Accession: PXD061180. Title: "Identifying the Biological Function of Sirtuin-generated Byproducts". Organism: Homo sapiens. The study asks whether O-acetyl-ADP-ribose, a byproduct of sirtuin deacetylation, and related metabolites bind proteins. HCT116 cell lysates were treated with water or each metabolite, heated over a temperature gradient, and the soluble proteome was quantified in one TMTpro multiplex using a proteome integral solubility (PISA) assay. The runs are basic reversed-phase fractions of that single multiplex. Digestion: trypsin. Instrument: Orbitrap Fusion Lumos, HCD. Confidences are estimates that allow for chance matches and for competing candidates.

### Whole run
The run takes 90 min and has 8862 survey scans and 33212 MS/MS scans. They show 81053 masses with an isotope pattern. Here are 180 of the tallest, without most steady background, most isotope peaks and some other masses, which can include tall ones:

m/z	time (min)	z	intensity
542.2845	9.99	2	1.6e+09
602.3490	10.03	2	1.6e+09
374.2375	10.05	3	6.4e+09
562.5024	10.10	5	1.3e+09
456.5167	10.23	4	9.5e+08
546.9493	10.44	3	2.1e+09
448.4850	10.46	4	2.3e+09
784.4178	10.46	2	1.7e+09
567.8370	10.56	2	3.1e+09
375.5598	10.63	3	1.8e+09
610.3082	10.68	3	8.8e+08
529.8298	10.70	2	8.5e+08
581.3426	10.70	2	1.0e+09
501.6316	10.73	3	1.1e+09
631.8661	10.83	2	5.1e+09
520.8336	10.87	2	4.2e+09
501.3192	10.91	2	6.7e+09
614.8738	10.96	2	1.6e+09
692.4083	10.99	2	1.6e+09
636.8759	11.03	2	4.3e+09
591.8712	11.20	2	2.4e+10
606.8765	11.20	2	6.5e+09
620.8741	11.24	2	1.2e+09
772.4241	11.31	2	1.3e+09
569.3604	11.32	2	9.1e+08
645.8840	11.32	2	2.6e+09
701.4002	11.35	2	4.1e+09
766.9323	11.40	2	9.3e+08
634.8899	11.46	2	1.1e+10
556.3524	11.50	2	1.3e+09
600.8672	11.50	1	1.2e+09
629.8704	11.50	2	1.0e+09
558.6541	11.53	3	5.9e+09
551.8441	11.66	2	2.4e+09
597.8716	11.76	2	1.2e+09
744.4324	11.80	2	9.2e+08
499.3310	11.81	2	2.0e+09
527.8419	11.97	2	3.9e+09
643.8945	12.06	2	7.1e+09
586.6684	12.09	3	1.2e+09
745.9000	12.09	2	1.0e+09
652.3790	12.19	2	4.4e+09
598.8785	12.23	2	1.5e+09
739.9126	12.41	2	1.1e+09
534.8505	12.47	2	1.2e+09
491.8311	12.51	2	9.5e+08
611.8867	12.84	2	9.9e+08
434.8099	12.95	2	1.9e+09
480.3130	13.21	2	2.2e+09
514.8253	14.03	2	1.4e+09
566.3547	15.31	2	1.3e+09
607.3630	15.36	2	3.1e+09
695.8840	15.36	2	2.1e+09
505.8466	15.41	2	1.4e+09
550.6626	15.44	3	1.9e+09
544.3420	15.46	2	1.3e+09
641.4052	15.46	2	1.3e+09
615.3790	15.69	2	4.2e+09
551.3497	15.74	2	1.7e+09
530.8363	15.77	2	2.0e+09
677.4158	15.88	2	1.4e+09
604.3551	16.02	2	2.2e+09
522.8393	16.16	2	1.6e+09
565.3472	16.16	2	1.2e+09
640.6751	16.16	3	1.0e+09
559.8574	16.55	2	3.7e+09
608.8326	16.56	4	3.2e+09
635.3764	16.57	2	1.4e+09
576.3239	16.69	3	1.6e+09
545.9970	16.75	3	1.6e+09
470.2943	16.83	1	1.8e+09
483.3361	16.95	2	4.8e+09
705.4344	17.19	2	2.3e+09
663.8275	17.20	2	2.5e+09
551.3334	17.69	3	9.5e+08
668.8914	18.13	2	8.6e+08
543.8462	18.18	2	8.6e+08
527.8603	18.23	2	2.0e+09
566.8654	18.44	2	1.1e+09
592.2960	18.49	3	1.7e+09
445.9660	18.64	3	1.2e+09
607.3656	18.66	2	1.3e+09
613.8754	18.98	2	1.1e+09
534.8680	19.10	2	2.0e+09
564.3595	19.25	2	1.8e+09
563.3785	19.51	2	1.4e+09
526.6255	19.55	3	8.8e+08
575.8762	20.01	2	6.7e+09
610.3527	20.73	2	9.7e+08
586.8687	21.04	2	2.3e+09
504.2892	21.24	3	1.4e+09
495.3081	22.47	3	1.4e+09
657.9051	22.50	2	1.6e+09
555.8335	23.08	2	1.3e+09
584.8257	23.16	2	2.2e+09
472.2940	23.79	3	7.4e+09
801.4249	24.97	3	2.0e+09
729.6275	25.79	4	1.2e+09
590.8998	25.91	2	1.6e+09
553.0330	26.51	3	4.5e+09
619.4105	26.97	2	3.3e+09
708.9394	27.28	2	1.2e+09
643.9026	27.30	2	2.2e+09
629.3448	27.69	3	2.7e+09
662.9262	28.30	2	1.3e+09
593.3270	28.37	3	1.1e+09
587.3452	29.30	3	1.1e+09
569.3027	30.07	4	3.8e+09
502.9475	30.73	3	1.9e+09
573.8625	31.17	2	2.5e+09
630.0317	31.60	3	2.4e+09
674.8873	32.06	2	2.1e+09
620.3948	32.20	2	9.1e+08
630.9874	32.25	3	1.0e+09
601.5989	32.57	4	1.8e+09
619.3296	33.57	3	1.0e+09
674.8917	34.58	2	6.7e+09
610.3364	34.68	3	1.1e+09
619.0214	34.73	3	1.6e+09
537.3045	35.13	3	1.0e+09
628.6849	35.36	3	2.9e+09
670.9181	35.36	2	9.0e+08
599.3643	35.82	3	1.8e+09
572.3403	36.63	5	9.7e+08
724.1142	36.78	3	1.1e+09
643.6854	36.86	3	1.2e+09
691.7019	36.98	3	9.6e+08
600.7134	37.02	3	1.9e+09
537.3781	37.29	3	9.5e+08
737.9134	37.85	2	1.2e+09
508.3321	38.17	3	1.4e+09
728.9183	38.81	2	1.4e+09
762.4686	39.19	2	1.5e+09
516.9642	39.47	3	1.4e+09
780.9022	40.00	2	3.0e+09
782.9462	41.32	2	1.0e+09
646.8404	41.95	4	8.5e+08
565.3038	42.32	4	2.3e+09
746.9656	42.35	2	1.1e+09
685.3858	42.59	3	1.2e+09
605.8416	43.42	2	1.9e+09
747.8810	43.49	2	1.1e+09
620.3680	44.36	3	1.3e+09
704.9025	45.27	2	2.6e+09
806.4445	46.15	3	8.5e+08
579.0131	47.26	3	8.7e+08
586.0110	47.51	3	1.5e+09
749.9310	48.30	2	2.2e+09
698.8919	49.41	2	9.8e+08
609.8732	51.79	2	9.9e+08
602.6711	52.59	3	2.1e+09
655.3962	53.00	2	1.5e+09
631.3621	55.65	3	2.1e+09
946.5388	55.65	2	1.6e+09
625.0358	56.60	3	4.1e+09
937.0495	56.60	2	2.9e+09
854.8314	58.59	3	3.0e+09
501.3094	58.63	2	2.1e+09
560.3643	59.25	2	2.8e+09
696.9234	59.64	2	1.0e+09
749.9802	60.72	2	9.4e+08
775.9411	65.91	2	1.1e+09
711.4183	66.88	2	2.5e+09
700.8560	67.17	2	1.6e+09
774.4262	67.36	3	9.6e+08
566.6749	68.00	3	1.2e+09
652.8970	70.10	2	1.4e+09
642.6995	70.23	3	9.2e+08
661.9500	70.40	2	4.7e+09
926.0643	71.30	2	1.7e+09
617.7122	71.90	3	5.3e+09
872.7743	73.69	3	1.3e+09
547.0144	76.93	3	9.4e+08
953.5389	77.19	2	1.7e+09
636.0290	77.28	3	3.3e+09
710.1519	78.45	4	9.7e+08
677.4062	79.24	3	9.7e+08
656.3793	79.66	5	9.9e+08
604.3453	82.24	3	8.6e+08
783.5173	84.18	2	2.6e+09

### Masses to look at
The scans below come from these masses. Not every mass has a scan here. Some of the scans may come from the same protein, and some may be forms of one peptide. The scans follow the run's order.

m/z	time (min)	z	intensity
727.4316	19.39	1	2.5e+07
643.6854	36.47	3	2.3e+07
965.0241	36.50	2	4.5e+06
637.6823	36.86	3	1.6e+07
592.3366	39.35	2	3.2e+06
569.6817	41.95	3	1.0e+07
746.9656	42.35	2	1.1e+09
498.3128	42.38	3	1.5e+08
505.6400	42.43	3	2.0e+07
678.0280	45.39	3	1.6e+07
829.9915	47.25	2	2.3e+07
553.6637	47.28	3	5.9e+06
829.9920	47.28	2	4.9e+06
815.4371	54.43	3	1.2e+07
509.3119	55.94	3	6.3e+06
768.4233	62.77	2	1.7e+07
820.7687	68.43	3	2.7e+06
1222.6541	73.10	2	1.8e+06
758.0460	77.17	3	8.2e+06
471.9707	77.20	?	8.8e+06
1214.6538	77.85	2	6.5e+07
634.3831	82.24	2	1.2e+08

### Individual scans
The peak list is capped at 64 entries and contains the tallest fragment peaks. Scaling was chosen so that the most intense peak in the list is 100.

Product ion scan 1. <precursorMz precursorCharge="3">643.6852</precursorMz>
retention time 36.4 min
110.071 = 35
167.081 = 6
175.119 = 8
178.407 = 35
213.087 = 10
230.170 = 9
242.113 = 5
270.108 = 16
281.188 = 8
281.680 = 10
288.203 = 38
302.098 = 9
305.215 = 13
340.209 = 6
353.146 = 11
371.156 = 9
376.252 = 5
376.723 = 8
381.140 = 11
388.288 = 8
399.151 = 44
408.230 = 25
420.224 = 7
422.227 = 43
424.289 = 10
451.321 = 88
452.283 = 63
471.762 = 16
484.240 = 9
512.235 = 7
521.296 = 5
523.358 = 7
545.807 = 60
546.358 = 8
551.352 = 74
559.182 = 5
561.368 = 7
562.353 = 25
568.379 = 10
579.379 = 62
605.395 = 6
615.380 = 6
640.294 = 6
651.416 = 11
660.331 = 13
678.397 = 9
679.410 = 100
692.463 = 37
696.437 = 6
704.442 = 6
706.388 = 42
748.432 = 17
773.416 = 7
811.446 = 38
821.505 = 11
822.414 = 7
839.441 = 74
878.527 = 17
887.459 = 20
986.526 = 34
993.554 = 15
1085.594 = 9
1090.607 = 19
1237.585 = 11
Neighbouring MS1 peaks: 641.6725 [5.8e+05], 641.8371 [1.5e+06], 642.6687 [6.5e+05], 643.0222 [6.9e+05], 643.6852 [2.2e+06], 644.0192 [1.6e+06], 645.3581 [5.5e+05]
Top candidate: [TMTpro]-FVQC[Carbamidomethyl]PDGELQK[TMTpro] (secure, 99%)
From: RuvB-like 2 (RUVBL2, Q9Y230)
Fragment annotation:
b3 679.410
y1 451.321
b4 839.441
b2 551.352
b1 452.283
y2 579.379
y7^2+ 545.807
internal PDGE 399.151
a4 811.446
y3 692.463
y2-NH3 562.353
y7 1090.607
y5 878.527
internal PDG 270.108
y6 993.554
cleaved tag 305.215
y4 821.505
a3 651.416
b8 1237.585
a1 424.289
y2-NH3^2+ 281.680
internal PD 213.087
internal DGE 302.098
b4-NH3 822.414
internal PDGEL 512.235
y2-H2O 561.368
a2 523.358
internal PDGELQ 640.294

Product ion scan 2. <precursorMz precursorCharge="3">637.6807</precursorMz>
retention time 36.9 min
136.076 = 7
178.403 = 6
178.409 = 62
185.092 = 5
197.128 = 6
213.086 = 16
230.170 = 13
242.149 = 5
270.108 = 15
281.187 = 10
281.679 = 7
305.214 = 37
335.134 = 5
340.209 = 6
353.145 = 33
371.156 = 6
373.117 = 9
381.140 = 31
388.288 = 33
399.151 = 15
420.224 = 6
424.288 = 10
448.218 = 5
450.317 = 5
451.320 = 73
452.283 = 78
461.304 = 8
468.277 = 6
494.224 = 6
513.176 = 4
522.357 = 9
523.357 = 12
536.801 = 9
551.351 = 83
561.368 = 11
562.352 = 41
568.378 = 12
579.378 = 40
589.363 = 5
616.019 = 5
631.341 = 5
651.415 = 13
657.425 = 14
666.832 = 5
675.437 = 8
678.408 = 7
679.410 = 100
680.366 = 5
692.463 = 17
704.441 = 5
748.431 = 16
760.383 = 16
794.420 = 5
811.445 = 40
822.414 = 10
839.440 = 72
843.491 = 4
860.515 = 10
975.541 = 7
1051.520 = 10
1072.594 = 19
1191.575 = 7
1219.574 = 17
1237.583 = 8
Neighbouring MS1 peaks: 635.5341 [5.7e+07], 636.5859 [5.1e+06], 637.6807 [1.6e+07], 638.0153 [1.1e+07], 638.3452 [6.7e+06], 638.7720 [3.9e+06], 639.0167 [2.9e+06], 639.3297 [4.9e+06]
Compared with scan 1, this peptide measures about 18.01 Da lighter. Recurring here: that scan's b1, b2, b3, b4, y1, y2 and y3. Shifted by that mass, divided by the ion's charge: that scan's b8 to 1219.574, y5 to 860.515, y6 to 975.541, y7 to 1072.594, y7^2+ to 536.801.
Top candidate: [TMTpro]-FVQC[Carbamidomethyl]PDGE[Dehydrated]LQK[TMTpro] (probable, 85%)
From: RuvB-like 2 (RUVBL2, Q9Y230)
Fragment annotation:
b3 679.410
b2 551.351
b1 452.283
y1 451.320
b4 839.440
y2-NH3 562.352
y2 579.378
a4 811.445
cleaved tag 305.214
internal PDGE[Dehydrated] 381.140
y7 1072.594
y3 692.463
b8 1219.574
internal PD 213.086
internal PDG 270.108
a3 651.415
a2 523.357
y2-H2O 561.368
a1 424.288
y5 860.515
b4-NH3 822.414
b6 1051.520
internal C[Carbamidomethyl]PD 373.117
y7^2+ 536.801
y3-NH3 675.437
y6 975.541
y2-NH3^2+ 281.679
a8 1191.575
internal PDGE[Dehydrated]L 494.224
internal LQ 242.149
internal PD-CO 185.092
y5-NH3 843.491

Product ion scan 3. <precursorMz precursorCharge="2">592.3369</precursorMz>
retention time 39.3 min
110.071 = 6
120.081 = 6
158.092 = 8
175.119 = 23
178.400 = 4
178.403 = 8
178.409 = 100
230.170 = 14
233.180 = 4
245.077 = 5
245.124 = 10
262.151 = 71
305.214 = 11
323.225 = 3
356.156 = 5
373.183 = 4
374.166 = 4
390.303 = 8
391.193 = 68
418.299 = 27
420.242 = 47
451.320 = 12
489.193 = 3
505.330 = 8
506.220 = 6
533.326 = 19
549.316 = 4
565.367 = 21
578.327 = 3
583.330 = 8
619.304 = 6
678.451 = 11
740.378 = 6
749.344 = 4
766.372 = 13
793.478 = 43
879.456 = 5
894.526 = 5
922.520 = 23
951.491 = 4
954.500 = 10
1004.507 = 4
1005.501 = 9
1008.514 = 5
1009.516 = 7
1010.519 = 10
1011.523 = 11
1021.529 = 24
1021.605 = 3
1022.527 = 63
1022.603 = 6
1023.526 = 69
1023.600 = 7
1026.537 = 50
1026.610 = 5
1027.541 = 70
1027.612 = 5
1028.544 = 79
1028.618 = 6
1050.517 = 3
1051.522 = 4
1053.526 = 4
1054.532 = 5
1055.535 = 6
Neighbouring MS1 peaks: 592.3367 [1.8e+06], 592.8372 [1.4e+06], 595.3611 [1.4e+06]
Top candidate: [TMTpro]-LFLDESR (secure, 99%)
From: RuvB-like 2 (RUVBL2, Q9Y230)
Fragment annotation:
y2 262.151
y3 391.193
b4 793.478
b1 418.299
b5 922.520
y1 175.119
b2 565.367
y6 766.372
cleaved tag 305.214
b3 678.451
y2-NH3 245.124
prec-H2O^2+ 583.330
y1-NH3 158.092
a1 390.303
immonium F 120.081
y5 619.304
y4 506.220
a5 894.526
y3-H2O 373.183
y3-NH3 374.166
y6-NH3 749.344
y4-NH3 489.193

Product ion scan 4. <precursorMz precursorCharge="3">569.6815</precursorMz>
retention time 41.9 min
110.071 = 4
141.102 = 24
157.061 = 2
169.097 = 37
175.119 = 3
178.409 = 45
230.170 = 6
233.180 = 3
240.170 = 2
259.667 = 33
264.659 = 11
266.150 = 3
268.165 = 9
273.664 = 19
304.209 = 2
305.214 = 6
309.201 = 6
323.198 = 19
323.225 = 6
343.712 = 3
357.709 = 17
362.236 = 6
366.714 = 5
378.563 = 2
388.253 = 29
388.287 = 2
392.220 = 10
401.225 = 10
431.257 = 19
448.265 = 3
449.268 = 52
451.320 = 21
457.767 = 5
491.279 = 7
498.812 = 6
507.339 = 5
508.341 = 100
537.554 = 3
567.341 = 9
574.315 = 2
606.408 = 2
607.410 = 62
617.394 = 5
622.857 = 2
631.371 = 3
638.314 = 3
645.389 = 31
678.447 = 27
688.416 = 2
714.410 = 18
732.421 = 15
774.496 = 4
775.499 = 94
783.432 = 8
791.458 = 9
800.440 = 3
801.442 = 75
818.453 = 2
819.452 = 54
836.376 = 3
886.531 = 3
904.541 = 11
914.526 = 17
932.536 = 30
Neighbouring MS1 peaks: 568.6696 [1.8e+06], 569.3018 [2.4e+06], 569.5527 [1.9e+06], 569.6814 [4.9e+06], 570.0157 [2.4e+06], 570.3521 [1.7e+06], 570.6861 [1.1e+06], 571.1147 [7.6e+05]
Top candidate: [TMTpro]-GSPVSSLPAVGK[TMTpro] (secure, 99%)
From: AT-rich interactive domain-containing protein 1B (ARID1B, Q8NFD5)
Fragment annotation:
y2 508.341
y5 775.499
b6-H2O 801.442
y3 607.410
b6 819.452
b2 449.268
internal PA 169.097
b4 645.389
b7 932.536
y5^2+ 388.253
y4 678.447
internal PA-CO 141.102
y1 451.320
b2-H2O 431.257
b5-H2O 714.410
b7-H2O 914.526
b5 732.421
a7 904.541
internal PAV 268.165
a6 791.458
cleaved tag 305.214
b1 362.236
a4 617.394
y3^2+ 304.209

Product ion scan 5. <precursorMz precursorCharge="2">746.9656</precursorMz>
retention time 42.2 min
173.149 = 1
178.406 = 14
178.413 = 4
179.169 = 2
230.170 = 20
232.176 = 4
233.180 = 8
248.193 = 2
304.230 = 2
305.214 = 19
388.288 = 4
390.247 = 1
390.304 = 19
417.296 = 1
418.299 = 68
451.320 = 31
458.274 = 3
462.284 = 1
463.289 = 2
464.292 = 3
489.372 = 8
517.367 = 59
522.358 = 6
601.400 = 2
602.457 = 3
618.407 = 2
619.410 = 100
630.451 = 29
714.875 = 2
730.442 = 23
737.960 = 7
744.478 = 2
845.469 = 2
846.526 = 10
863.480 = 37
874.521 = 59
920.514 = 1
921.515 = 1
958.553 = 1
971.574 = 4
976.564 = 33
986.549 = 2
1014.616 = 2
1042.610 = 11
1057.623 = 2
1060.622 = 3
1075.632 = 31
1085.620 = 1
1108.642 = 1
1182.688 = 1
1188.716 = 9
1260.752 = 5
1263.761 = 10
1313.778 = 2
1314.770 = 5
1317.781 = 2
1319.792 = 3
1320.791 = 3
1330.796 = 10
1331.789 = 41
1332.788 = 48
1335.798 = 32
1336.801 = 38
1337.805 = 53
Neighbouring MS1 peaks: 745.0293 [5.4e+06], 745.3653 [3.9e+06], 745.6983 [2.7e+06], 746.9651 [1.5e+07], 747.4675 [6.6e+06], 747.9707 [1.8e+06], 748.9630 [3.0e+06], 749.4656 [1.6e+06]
Top candidate: [TMTpro]-LVIDEPAK[TMTpro] (secure, 99%)
From: Hepatoma-derived growth factor (HDGF, P51858)
Fragment annotation:
y3 619.410
b1 418.299
b5 874.521
b2 517.367
y5 863.480
y6 976.564
y1 451.320
y7 1075.632
b3 630.451
y4-H2O 730.442
a1 390.304
cleaved tag 305.214
b7 1042.610
a5 846.526
a2 489.372
prec-H2O^2+ 737.960
y2 522.358
b6 971.574
a3 602.457
a7 1014.616
y5-H2O 845.469
y3-H2O 601.400
y7-H2O 1057.623
y6-H2O 958.553

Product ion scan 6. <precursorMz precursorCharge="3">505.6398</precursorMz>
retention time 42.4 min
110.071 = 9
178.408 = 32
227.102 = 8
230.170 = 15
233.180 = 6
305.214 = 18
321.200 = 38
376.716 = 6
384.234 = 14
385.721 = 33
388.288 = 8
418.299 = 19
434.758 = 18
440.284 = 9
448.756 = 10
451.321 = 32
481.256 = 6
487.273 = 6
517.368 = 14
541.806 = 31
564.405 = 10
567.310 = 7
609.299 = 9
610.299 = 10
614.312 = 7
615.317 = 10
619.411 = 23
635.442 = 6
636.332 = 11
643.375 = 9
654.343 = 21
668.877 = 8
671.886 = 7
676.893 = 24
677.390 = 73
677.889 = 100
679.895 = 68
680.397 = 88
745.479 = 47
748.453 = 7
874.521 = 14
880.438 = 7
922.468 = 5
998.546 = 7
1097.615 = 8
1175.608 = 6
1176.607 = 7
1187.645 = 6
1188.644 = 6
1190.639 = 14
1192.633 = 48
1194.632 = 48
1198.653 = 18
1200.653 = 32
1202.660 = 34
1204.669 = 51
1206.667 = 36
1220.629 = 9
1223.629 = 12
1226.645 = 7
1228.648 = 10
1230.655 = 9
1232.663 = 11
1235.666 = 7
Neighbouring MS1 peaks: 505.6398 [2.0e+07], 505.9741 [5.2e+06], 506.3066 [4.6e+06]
Top candidate: [TMTpro]-LVIDEPAK[TMTpro] and a sodium ion in place of a proton (+21.982 Da), position not fixed by the fragments (uncertain, 40%)
From: Hepatoma-derived growth factor (HDGF, P51858), if the peptide is right
Fragment annotation:
b4 745.479
y4^2+ 385.721
y1 451.321
y3 619.411
b1 418.299
cleaved tag 305.214
b2 517.368
y7 1097.615
y6 998.546
y4-H2O^2+ 376.716

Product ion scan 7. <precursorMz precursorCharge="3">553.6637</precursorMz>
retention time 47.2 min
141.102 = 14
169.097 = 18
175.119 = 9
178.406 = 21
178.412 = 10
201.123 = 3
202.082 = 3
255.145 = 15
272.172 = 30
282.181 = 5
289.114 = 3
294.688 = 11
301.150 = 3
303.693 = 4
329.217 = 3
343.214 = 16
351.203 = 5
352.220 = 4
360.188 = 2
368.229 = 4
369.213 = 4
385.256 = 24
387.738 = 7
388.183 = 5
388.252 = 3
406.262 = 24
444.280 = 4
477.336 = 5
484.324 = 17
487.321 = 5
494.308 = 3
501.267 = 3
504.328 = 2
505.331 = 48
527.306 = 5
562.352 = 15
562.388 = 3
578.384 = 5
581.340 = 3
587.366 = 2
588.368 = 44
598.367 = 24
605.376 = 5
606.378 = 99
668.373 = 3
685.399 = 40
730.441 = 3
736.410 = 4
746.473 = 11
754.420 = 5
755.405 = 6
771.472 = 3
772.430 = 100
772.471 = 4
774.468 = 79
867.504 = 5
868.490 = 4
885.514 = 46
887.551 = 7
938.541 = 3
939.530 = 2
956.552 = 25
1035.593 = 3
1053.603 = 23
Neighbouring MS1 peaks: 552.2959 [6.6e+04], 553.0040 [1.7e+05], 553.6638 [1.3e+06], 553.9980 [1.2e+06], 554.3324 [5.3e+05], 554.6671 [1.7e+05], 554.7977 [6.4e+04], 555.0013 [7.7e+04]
Top candidate: [TMTpro]-TVTPALSSNVLPR (secure, 99%)
From: Endoplasmic reticulum junction formation protein lunapark (LNPK, Q9C0E8)
Fragment annotation:
y7 772.430
b3 606.378
b5 774.468
b2 505.331
y8 885.514
b3-H2O 588.368
y6 685.399
y2 272.172
y9 956.552
y5 598.367
b1 406.262
y3 385.256
y10 1053.603
internal PA 169.097
y4 484.324
y2-NH3 255.145
internal PA-CO 141.102
a5 746.473
y1 175.119
b6 887.551
y7-NH3 755.405
b2-H2O 487.321
y10^2+ 527.306
a3 578.384
internal SSNV 388.183
a2 477.336
y7-H2O 754.420
internal PAL 282.181
y8-H2O 867.504
internal VTPA 369.213
y8-NH3 868.490
y3-NH3 368.229
internal VT 201.123
y9-H2O 938.541
internal SNV 301.150
y10-H2O 1035.593
y5-NH3 581.340
internal SN 202.082
internal SSN 289.114
y6-NH3 668.373
y9-NH3 939.530

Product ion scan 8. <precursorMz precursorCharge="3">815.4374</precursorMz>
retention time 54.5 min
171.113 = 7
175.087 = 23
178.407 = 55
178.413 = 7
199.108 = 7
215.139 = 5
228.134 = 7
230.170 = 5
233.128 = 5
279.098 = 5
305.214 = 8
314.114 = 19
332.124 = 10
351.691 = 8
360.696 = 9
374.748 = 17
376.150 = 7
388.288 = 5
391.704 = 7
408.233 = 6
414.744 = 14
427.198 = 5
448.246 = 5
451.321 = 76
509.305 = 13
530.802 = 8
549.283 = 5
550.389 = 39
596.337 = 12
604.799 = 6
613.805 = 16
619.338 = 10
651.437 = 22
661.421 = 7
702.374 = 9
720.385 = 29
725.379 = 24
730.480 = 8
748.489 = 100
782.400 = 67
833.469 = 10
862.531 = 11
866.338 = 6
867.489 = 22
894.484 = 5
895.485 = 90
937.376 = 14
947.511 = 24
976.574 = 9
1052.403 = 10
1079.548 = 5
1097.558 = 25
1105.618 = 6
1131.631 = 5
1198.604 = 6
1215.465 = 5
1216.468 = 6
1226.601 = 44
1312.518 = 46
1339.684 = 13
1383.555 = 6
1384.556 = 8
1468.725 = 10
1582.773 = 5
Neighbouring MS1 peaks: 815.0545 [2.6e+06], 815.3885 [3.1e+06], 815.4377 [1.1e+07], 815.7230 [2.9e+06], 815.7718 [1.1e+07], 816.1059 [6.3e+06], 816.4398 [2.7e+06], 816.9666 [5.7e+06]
Top candidate: [TMTpro]-GFSEGLW[Oxidation]EIENNPTVK[TMTpro] (probable, 90%)
From: Hepatoma-derived growth factor (HDGF, P51858)
Fragment annotation:
y4 748.489
b6 895.485
y1 451.321
b5 782.400
b8 1226.601
y2 550.389
b7 1097.558
b4 725.379
y3 651.437
a6 867.489
internal W[Oxidation]E-H2O 314.114
y4^2+ 374.748
b2 509.305
b9 1339.684
b3 596.337
y5 862.531
internal W[Oxidation]E 332.124
b10 1468.725
y6 976.574
y4-H2O 730.480
cleaved tag 305.214
internal GL 171.113
internal PT 199.108
a8 1198.604
y7 1105.618
b11 1582.773
b7-H2O 1079.548

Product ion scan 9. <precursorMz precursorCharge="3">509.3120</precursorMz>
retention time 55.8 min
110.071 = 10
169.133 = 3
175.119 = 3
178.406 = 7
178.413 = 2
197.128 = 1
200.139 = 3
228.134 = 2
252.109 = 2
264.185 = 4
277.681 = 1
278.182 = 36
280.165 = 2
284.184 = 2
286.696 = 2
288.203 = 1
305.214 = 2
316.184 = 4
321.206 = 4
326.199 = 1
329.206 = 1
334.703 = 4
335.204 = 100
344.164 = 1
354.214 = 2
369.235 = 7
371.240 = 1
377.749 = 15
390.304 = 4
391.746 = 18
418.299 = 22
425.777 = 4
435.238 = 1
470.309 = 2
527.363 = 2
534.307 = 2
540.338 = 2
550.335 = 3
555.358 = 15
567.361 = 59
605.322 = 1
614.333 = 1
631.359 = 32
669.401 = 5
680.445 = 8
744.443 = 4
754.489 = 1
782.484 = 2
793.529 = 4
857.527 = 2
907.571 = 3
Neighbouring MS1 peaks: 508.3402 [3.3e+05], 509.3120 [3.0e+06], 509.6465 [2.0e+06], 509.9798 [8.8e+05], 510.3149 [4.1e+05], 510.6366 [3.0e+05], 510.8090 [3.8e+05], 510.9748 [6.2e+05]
Top candidate: [TMTpro]-IHNLIPVM[Oxidation]LR (secure, 99%)
From: Atypical kinase COQ8A, mitochondrial (COQ8A, Q8NI60)
Fragment annotation:
b3^2+ 335.204
y5-CH4SO 567.361
b2^2+ 278.182
y5 631.359
b1 418.299
b4^2+ 391.746
b2 555.358
immonium H 110.071
y6-CH4SO 680.445
b3 669.401
y7-CH4SO 793.529
y6 744.443
y5^2+ 316.184
a1 390.304
y1 175.119
internal NL-CO 200.139
y8-CH4SO 907.571
internal PV-CO 169.133
b4 782.484
y4 534.307
cleaved tag 305.214
a2 527.363
internal HN 252.109
y7 857.527
y5-CH4SO^2+ 284.184
y4-CH4SO 470.309
internal NL 228.134
y3 435.238
y3-CH4SO 371.240
internal PV 197.128
internal PVM[Oxidation] 344.164
y5-NH3 614.333
y2 288.203
b3-H2O^2+ 326.199
a4 754.489

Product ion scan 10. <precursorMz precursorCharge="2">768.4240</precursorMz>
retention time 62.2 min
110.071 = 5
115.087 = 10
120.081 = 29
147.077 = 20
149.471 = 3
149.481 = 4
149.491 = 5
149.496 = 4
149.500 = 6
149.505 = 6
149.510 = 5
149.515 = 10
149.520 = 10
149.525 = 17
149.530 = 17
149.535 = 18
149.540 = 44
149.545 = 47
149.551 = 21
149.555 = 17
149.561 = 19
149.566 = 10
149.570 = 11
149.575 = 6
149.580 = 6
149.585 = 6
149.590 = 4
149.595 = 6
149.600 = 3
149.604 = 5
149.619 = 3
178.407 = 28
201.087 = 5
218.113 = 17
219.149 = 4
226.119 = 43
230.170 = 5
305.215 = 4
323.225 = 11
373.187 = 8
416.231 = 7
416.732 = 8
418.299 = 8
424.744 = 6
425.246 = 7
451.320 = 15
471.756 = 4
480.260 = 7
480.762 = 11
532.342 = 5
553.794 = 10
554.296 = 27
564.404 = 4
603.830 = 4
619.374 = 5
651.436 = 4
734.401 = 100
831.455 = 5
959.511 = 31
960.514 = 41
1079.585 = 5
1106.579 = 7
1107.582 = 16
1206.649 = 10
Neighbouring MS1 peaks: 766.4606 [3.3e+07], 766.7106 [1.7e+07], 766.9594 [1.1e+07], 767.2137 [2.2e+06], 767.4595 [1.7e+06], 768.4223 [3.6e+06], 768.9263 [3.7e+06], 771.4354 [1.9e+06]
Top candidate: no peptide assigned

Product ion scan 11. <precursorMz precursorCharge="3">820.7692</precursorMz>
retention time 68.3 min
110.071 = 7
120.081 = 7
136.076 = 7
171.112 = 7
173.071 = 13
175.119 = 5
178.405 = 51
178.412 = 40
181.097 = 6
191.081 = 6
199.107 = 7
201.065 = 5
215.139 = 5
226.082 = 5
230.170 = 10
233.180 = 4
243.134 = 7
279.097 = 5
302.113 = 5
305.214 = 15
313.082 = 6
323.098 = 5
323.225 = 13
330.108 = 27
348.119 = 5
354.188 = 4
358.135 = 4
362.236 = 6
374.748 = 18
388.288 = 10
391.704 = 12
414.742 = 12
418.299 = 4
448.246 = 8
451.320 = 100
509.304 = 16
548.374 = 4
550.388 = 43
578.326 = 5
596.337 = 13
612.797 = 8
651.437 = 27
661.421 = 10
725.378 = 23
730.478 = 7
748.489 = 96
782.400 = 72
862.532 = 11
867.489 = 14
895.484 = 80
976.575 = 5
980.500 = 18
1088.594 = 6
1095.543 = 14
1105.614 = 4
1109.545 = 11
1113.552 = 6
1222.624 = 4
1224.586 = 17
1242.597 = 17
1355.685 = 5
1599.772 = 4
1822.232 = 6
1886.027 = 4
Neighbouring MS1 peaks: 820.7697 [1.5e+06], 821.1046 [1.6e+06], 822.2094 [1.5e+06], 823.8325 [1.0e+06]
Compared with scan 8, this peptide measures about 16.00 Da heavier. Recurring here: that scan's y1, y2, y3, y4, y4^2+, y5, y6 and y7. Shifted by that mass: scan 8's b7 to 1113.552, b8 to 1242.597, b9 to 1355.685.
Top candidate: [TMTpro]-GFSEGLW[Dioxidation]EIENNPTVK[TMTpro] (probable, 90%)
From: Hepatoma-derived growth factor (HDGF, P51858)
Fragment annotation:
y1 451.320
y4 748.489
b6 895.484
b5 782.400
y2 550.388
y3 651.437
internal W[Dioxidation]E-H2O 330.108
b4 725.378
y4^2+ 374.748
b8-H2O 1224.586
b8 1242.597
b2 509.304
cleaved tag 305.214
a6 867.489
b7-H2O 1095.543
b3 596.337
y5 862.532
y4-H2O 730.478
internal GL 171.112
internal EI 243.134
internal PT 199.107
immonium F 120.081
y7-NH3 1088.594
internal PT-H2O 181.097
b7 1113.552
b1 362.236
internal W[Dioxidation]E 348.119
internal EI-CO 215.139
b3-H2O 578.326
b9 1355.685
y6 976.575
y7 1105.614
internal ENN 358.135

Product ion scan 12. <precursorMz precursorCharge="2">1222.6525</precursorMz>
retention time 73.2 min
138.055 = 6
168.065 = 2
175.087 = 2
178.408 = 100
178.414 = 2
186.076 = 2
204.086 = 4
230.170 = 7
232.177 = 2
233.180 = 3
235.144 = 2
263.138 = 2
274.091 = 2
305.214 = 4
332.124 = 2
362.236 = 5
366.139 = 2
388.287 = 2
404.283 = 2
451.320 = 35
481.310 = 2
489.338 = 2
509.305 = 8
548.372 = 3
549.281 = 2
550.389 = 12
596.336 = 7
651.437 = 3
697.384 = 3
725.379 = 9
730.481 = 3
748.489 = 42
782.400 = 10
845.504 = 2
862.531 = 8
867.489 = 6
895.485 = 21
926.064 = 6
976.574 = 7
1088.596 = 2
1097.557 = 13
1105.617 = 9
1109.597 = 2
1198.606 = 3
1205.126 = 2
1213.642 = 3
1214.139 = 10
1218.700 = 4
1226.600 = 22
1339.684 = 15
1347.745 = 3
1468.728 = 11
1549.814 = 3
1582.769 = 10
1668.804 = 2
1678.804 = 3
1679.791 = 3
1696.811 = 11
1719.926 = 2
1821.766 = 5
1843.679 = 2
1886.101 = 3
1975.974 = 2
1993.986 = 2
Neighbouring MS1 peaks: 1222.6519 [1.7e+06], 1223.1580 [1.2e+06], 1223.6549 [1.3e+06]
Same neutral mass as scan 8, at another charge, but 19 min later. Shared peaks include that scan's b11, y1, y2, y3, y4, y5, y6 and y7.
Top candidate: [TMTpro]-GFSEGLW[Oxidation]EIENNPTVK[TMTpro] (probable, 90%)
From: Hepatoma-derived growth factor (HDGF, P51858)
Fragment annotation:
y4 748.489
y1 451.320
b8 1226.600
b6 895.485
b9 1339.684
b7 1097.557
y2 550.389
b10 1468.728
b12 1696.811
b11 1582.769
prec-NH3^2+ 1214.139
b5 782.400
b4 725.379
y7 1105.617
y5 862.531
b2 509.305
y6 976.574
b3 596.336
a6 867.489
b1 362.236
cleaved tag 305.214
y8 1218.700
a4 697.384
y3 651.437
prec-H2O^2+ 1213.642
b12-NH3 1679.791
y9 1347.745
y10 1549.814
a8 1198.606
b12-H2O 1678.804
y4-H2O 730.481
b15 1993.986
y7-NH3 1088.596
a2 481.310
y12 1719.926
b15-H2O 1975.974
internal W[Oxidation]E 332.124
y5-NH3 845.504

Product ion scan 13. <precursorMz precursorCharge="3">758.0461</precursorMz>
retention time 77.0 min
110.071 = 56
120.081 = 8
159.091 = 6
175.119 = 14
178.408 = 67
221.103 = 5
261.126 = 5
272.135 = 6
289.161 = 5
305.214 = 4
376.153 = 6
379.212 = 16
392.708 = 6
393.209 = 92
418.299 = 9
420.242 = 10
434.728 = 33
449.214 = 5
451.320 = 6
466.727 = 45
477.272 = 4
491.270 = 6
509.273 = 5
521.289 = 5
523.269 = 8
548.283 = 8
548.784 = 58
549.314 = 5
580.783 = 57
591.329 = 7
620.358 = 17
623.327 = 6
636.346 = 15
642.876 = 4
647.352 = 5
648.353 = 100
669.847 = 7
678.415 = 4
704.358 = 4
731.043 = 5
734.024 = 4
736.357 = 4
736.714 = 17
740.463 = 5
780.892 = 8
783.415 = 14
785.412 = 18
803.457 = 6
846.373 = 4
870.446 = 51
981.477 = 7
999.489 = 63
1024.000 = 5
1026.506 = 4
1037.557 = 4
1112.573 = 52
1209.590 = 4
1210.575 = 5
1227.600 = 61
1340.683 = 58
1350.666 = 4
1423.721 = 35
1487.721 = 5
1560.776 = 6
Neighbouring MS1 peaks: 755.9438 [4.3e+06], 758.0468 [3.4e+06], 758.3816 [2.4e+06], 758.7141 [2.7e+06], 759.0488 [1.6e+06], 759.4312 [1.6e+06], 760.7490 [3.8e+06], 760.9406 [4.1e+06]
Top candidate: [TMTpro]-DEVHM[Oxidation]LDIESFSFLNR (secure, 99%)
From: RuvB-like 2 (RUVBL2, Q9Y230)
Fragment annotation:
b3 648.353
b4^2+ 393.209
y8 999.489
y10 1227.600
y11 1340.683
b7^2+ 580.783
immonium H 110.071
y9 1112.573
y7 870.446
b5^2+ 466.727
y12-CH4SO 1423.721
b4 785.412
prec-CH4SO^3+ 736.714
a3 620.358
y5 636.346
y1 175.119
y6 783.415
b1 420.242
immonium F 120.081
b6^2+ 523.269
y9-NH3^2+ 548.283
y8-H2O 981.477
internal M[Oxidation]LD 376.153
y2-NH3 272.135
y13-CH4SO 1560.776
y12 1487.721
a2 521.289
y10-NH3 1210.575
y4 549.314
internal M[Oxidation]L 261.126
y2 289.161
y10-H2O 1209.590
b10-H2O^2+ 736.357
cleaved tag 305.214

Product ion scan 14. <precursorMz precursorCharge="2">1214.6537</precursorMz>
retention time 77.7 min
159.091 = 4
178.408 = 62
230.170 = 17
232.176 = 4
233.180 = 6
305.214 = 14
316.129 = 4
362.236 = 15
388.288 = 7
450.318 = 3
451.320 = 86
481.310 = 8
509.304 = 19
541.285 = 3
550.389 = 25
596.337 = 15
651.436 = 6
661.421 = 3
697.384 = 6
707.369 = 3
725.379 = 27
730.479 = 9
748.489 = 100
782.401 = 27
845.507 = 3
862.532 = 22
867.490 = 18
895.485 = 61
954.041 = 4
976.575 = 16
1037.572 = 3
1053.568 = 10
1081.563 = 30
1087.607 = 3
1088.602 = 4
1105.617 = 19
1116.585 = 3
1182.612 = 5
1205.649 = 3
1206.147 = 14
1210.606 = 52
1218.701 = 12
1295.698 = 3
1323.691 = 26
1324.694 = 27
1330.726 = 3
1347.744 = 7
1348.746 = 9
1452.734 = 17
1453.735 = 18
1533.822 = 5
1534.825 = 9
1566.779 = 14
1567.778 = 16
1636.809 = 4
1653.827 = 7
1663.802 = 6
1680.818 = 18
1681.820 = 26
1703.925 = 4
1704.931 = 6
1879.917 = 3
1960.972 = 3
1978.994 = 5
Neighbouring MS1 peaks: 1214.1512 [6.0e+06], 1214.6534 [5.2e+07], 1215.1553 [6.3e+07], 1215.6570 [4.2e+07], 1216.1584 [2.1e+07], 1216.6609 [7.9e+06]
Compared with scan 8, this peptide measures about 16.00 Da lighter. Shared peaks include that scan's b6, y1, y2, y3, y4, y5, y6 and y7. Moved by the same mass: that scan's b7 to 1081.563, b8 to 1210.606, b9 to 1323.691, b10 to 1452.734, b11 to 1566.779.
Top candidate: [TMTpro]-GFSEGLWEIENNPTVK[TMTpro] (secure, 99%)
From: Hepatoma-derived growth factor (HDGF, P51858)
Fragment annotation:
y4 748.489
y1 451.320
b6 895.485
b8 1210.606
b7 1081.563
b4 725.379
b5 782.401
b9 isotope 1324.694
b9 1323.691
b12 isotope 1681.820
y2 550.389
y5 862.532
b2 509.304
y7 1105.617
b10 isotope 1453.735
a6 867.490
b12 1680.818
b10 1452.734
b11 isotope 1567.778
y6 976.575
b1 362.236
b3 596.337
b11 1566.779
prec-NH3^2+ 1206.147
cleaved tag 305.214
y8 1218.701
a7 1053.568
y10 isotope 1534.825
y4-H2O 730.479
y9 isotope 1348.746
a2 481.310
y9 1347.744
y3 651.436
a4 697.384
b12-NH3 1663.802
y12 isotope 1704.931
y10 1533.822
a8 1182.612
y7-H2O isotope 1088.602
immonium W 159.091
y12 1703.925
internal WE 316.129
y7-H2O 1087.607
y5-NH3 845.507
b4-H2O 707.369
prec-H2O^2+ 1205.649
a9 1295.698
y9-NH3 1330.726
b15-NH3 1960.972

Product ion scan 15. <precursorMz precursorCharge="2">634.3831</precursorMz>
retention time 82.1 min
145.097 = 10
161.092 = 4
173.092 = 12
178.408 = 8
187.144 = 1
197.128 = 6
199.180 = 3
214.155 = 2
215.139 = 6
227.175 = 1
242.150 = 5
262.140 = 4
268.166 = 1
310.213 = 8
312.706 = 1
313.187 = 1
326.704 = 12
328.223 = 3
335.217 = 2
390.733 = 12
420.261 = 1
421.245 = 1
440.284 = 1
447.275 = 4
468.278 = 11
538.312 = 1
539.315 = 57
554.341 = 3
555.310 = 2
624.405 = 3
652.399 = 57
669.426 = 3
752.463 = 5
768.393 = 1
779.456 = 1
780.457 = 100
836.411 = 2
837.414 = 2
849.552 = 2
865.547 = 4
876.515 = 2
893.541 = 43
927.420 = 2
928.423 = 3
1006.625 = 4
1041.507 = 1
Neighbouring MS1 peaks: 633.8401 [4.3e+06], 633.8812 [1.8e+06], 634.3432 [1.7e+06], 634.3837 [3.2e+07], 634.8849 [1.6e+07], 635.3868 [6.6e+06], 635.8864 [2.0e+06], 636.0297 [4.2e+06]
Top candidate: [TMTpro]-YAIQLITAA (secure, 99%)
From: RuvB-like 2 (RUVBL2, Q9Y230)
Fragment annotation:
b4 780.457
b3 652.399
b2 539.315
b5 893.541
internal TA 173.092
b1 468.278
internal TA-CO 145.097
internal LIT-H2O 310.213
internal IT 215.139
internal IT-H2O 197.128
a4 752.463
internal IQ 242.150
y3 262.140
a5 865.547
y2 161.092
b6 1006.625
a3 624.405
internal LI-CO 199.180
internal LIT 328.223
b5-NH3 876.515
internal IQ-CO 214.155
a1 440.284
internal LI 227.175
internal IT-CO 187.144
internal AIQ 313.187

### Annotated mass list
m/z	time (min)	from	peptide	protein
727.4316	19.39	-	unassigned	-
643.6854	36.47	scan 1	[TMTpro]-FVQC[Carbamidomethyl]PDGELQK[TMTpro]	RUVBL2
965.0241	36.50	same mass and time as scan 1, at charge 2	[TMTpro]-FVQC[Carbamidomethyl]PDGELQK[TMTpro]	RUVBL2
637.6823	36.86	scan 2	[TMTpro]-FVQC[Carbamidomethyl]PDGE[Dehydrated]LQK[TMTpro]	RUVBL2
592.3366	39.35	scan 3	[TMTpro]-LFLDESR	RUVBL2
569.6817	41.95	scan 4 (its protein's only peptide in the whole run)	[TMTpro]-GSPVSSLPAVGK[TMTpro]	ARID1B (rests on one peptide)
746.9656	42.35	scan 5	[TMTpro]-LVIDEPAK[TMTpro]	HDGF
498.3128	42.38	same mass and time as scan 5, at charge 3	[TMTpro]-LVIDEPAK[TMTpro]	HDGF
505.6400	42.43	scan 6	[TMTpro]-LVIDEPAK[TMTpro], carrying a sodium ion in place of a proton (+21.982 Da) at an undetermined site (only a guess)	HDGF, if the peptide is right
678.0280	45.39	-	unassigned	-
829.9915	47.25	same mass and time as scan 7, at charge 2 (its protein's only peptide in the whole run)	[TMTpro]-TVTPALSSNVLPR	LNPK (rests on one peptide)
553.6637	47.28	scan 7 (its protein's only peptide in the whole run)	[TMTpro]-TVTPALSSNVLPR	LNPK (rests on one peptide)
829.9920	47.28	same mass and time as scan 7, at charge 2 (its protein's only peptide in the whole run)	[TMTpro]-TVTPALSSNVLPR	LNPK (rests on one peptide)
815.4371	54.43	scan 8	[TMTpro]-GFSEGLW[Oxidation]EIENNPTVK[TMTpro]	HDGF
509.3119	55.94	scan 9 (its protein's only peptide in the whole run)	[TMTpro]-IHNLIPVM[Oxidation]LR	COQ8A (rests on one peptide)
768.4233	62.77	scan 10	unassigned	-
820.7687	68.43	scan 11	[TMTpro]-GFSEGLW[Dioxidation]EIENNPTVK[TMTpro]	HDGF
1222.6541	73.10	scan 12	[TMTpro]-GFSEGLW[Oxidation]EIENNPTVK[TMTpro]	HDGF
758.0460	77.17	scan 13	[TMTpro]-DEVHM[Oxidation]LDIESFSFLNR	RUVBL2
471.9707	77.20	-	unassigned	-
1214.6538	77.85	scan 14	[TMTpro]-GFSEGLWEIENNPTVK[TMTpro]	HDGF
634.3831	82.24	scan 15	[TMTpro]-YAIQLITAA	RUVBL2

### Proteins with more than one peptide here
- Scans 1, 2, 3, 13 and 15: 4 peptides of RuvB-like 2 (RUVBL2, Q9Y230). These scans cover residues 224-234, 299-314, 401-409 and 432-438 of its 463 residues.
- Scans 5, 8, 11, 12 and 14: 2 peptides of Hepatoma-derived growth factor (HDGF, P51858). These scans cover residues 81-96 and 139-146 of its 240 residues. Scan 6 may belong here too.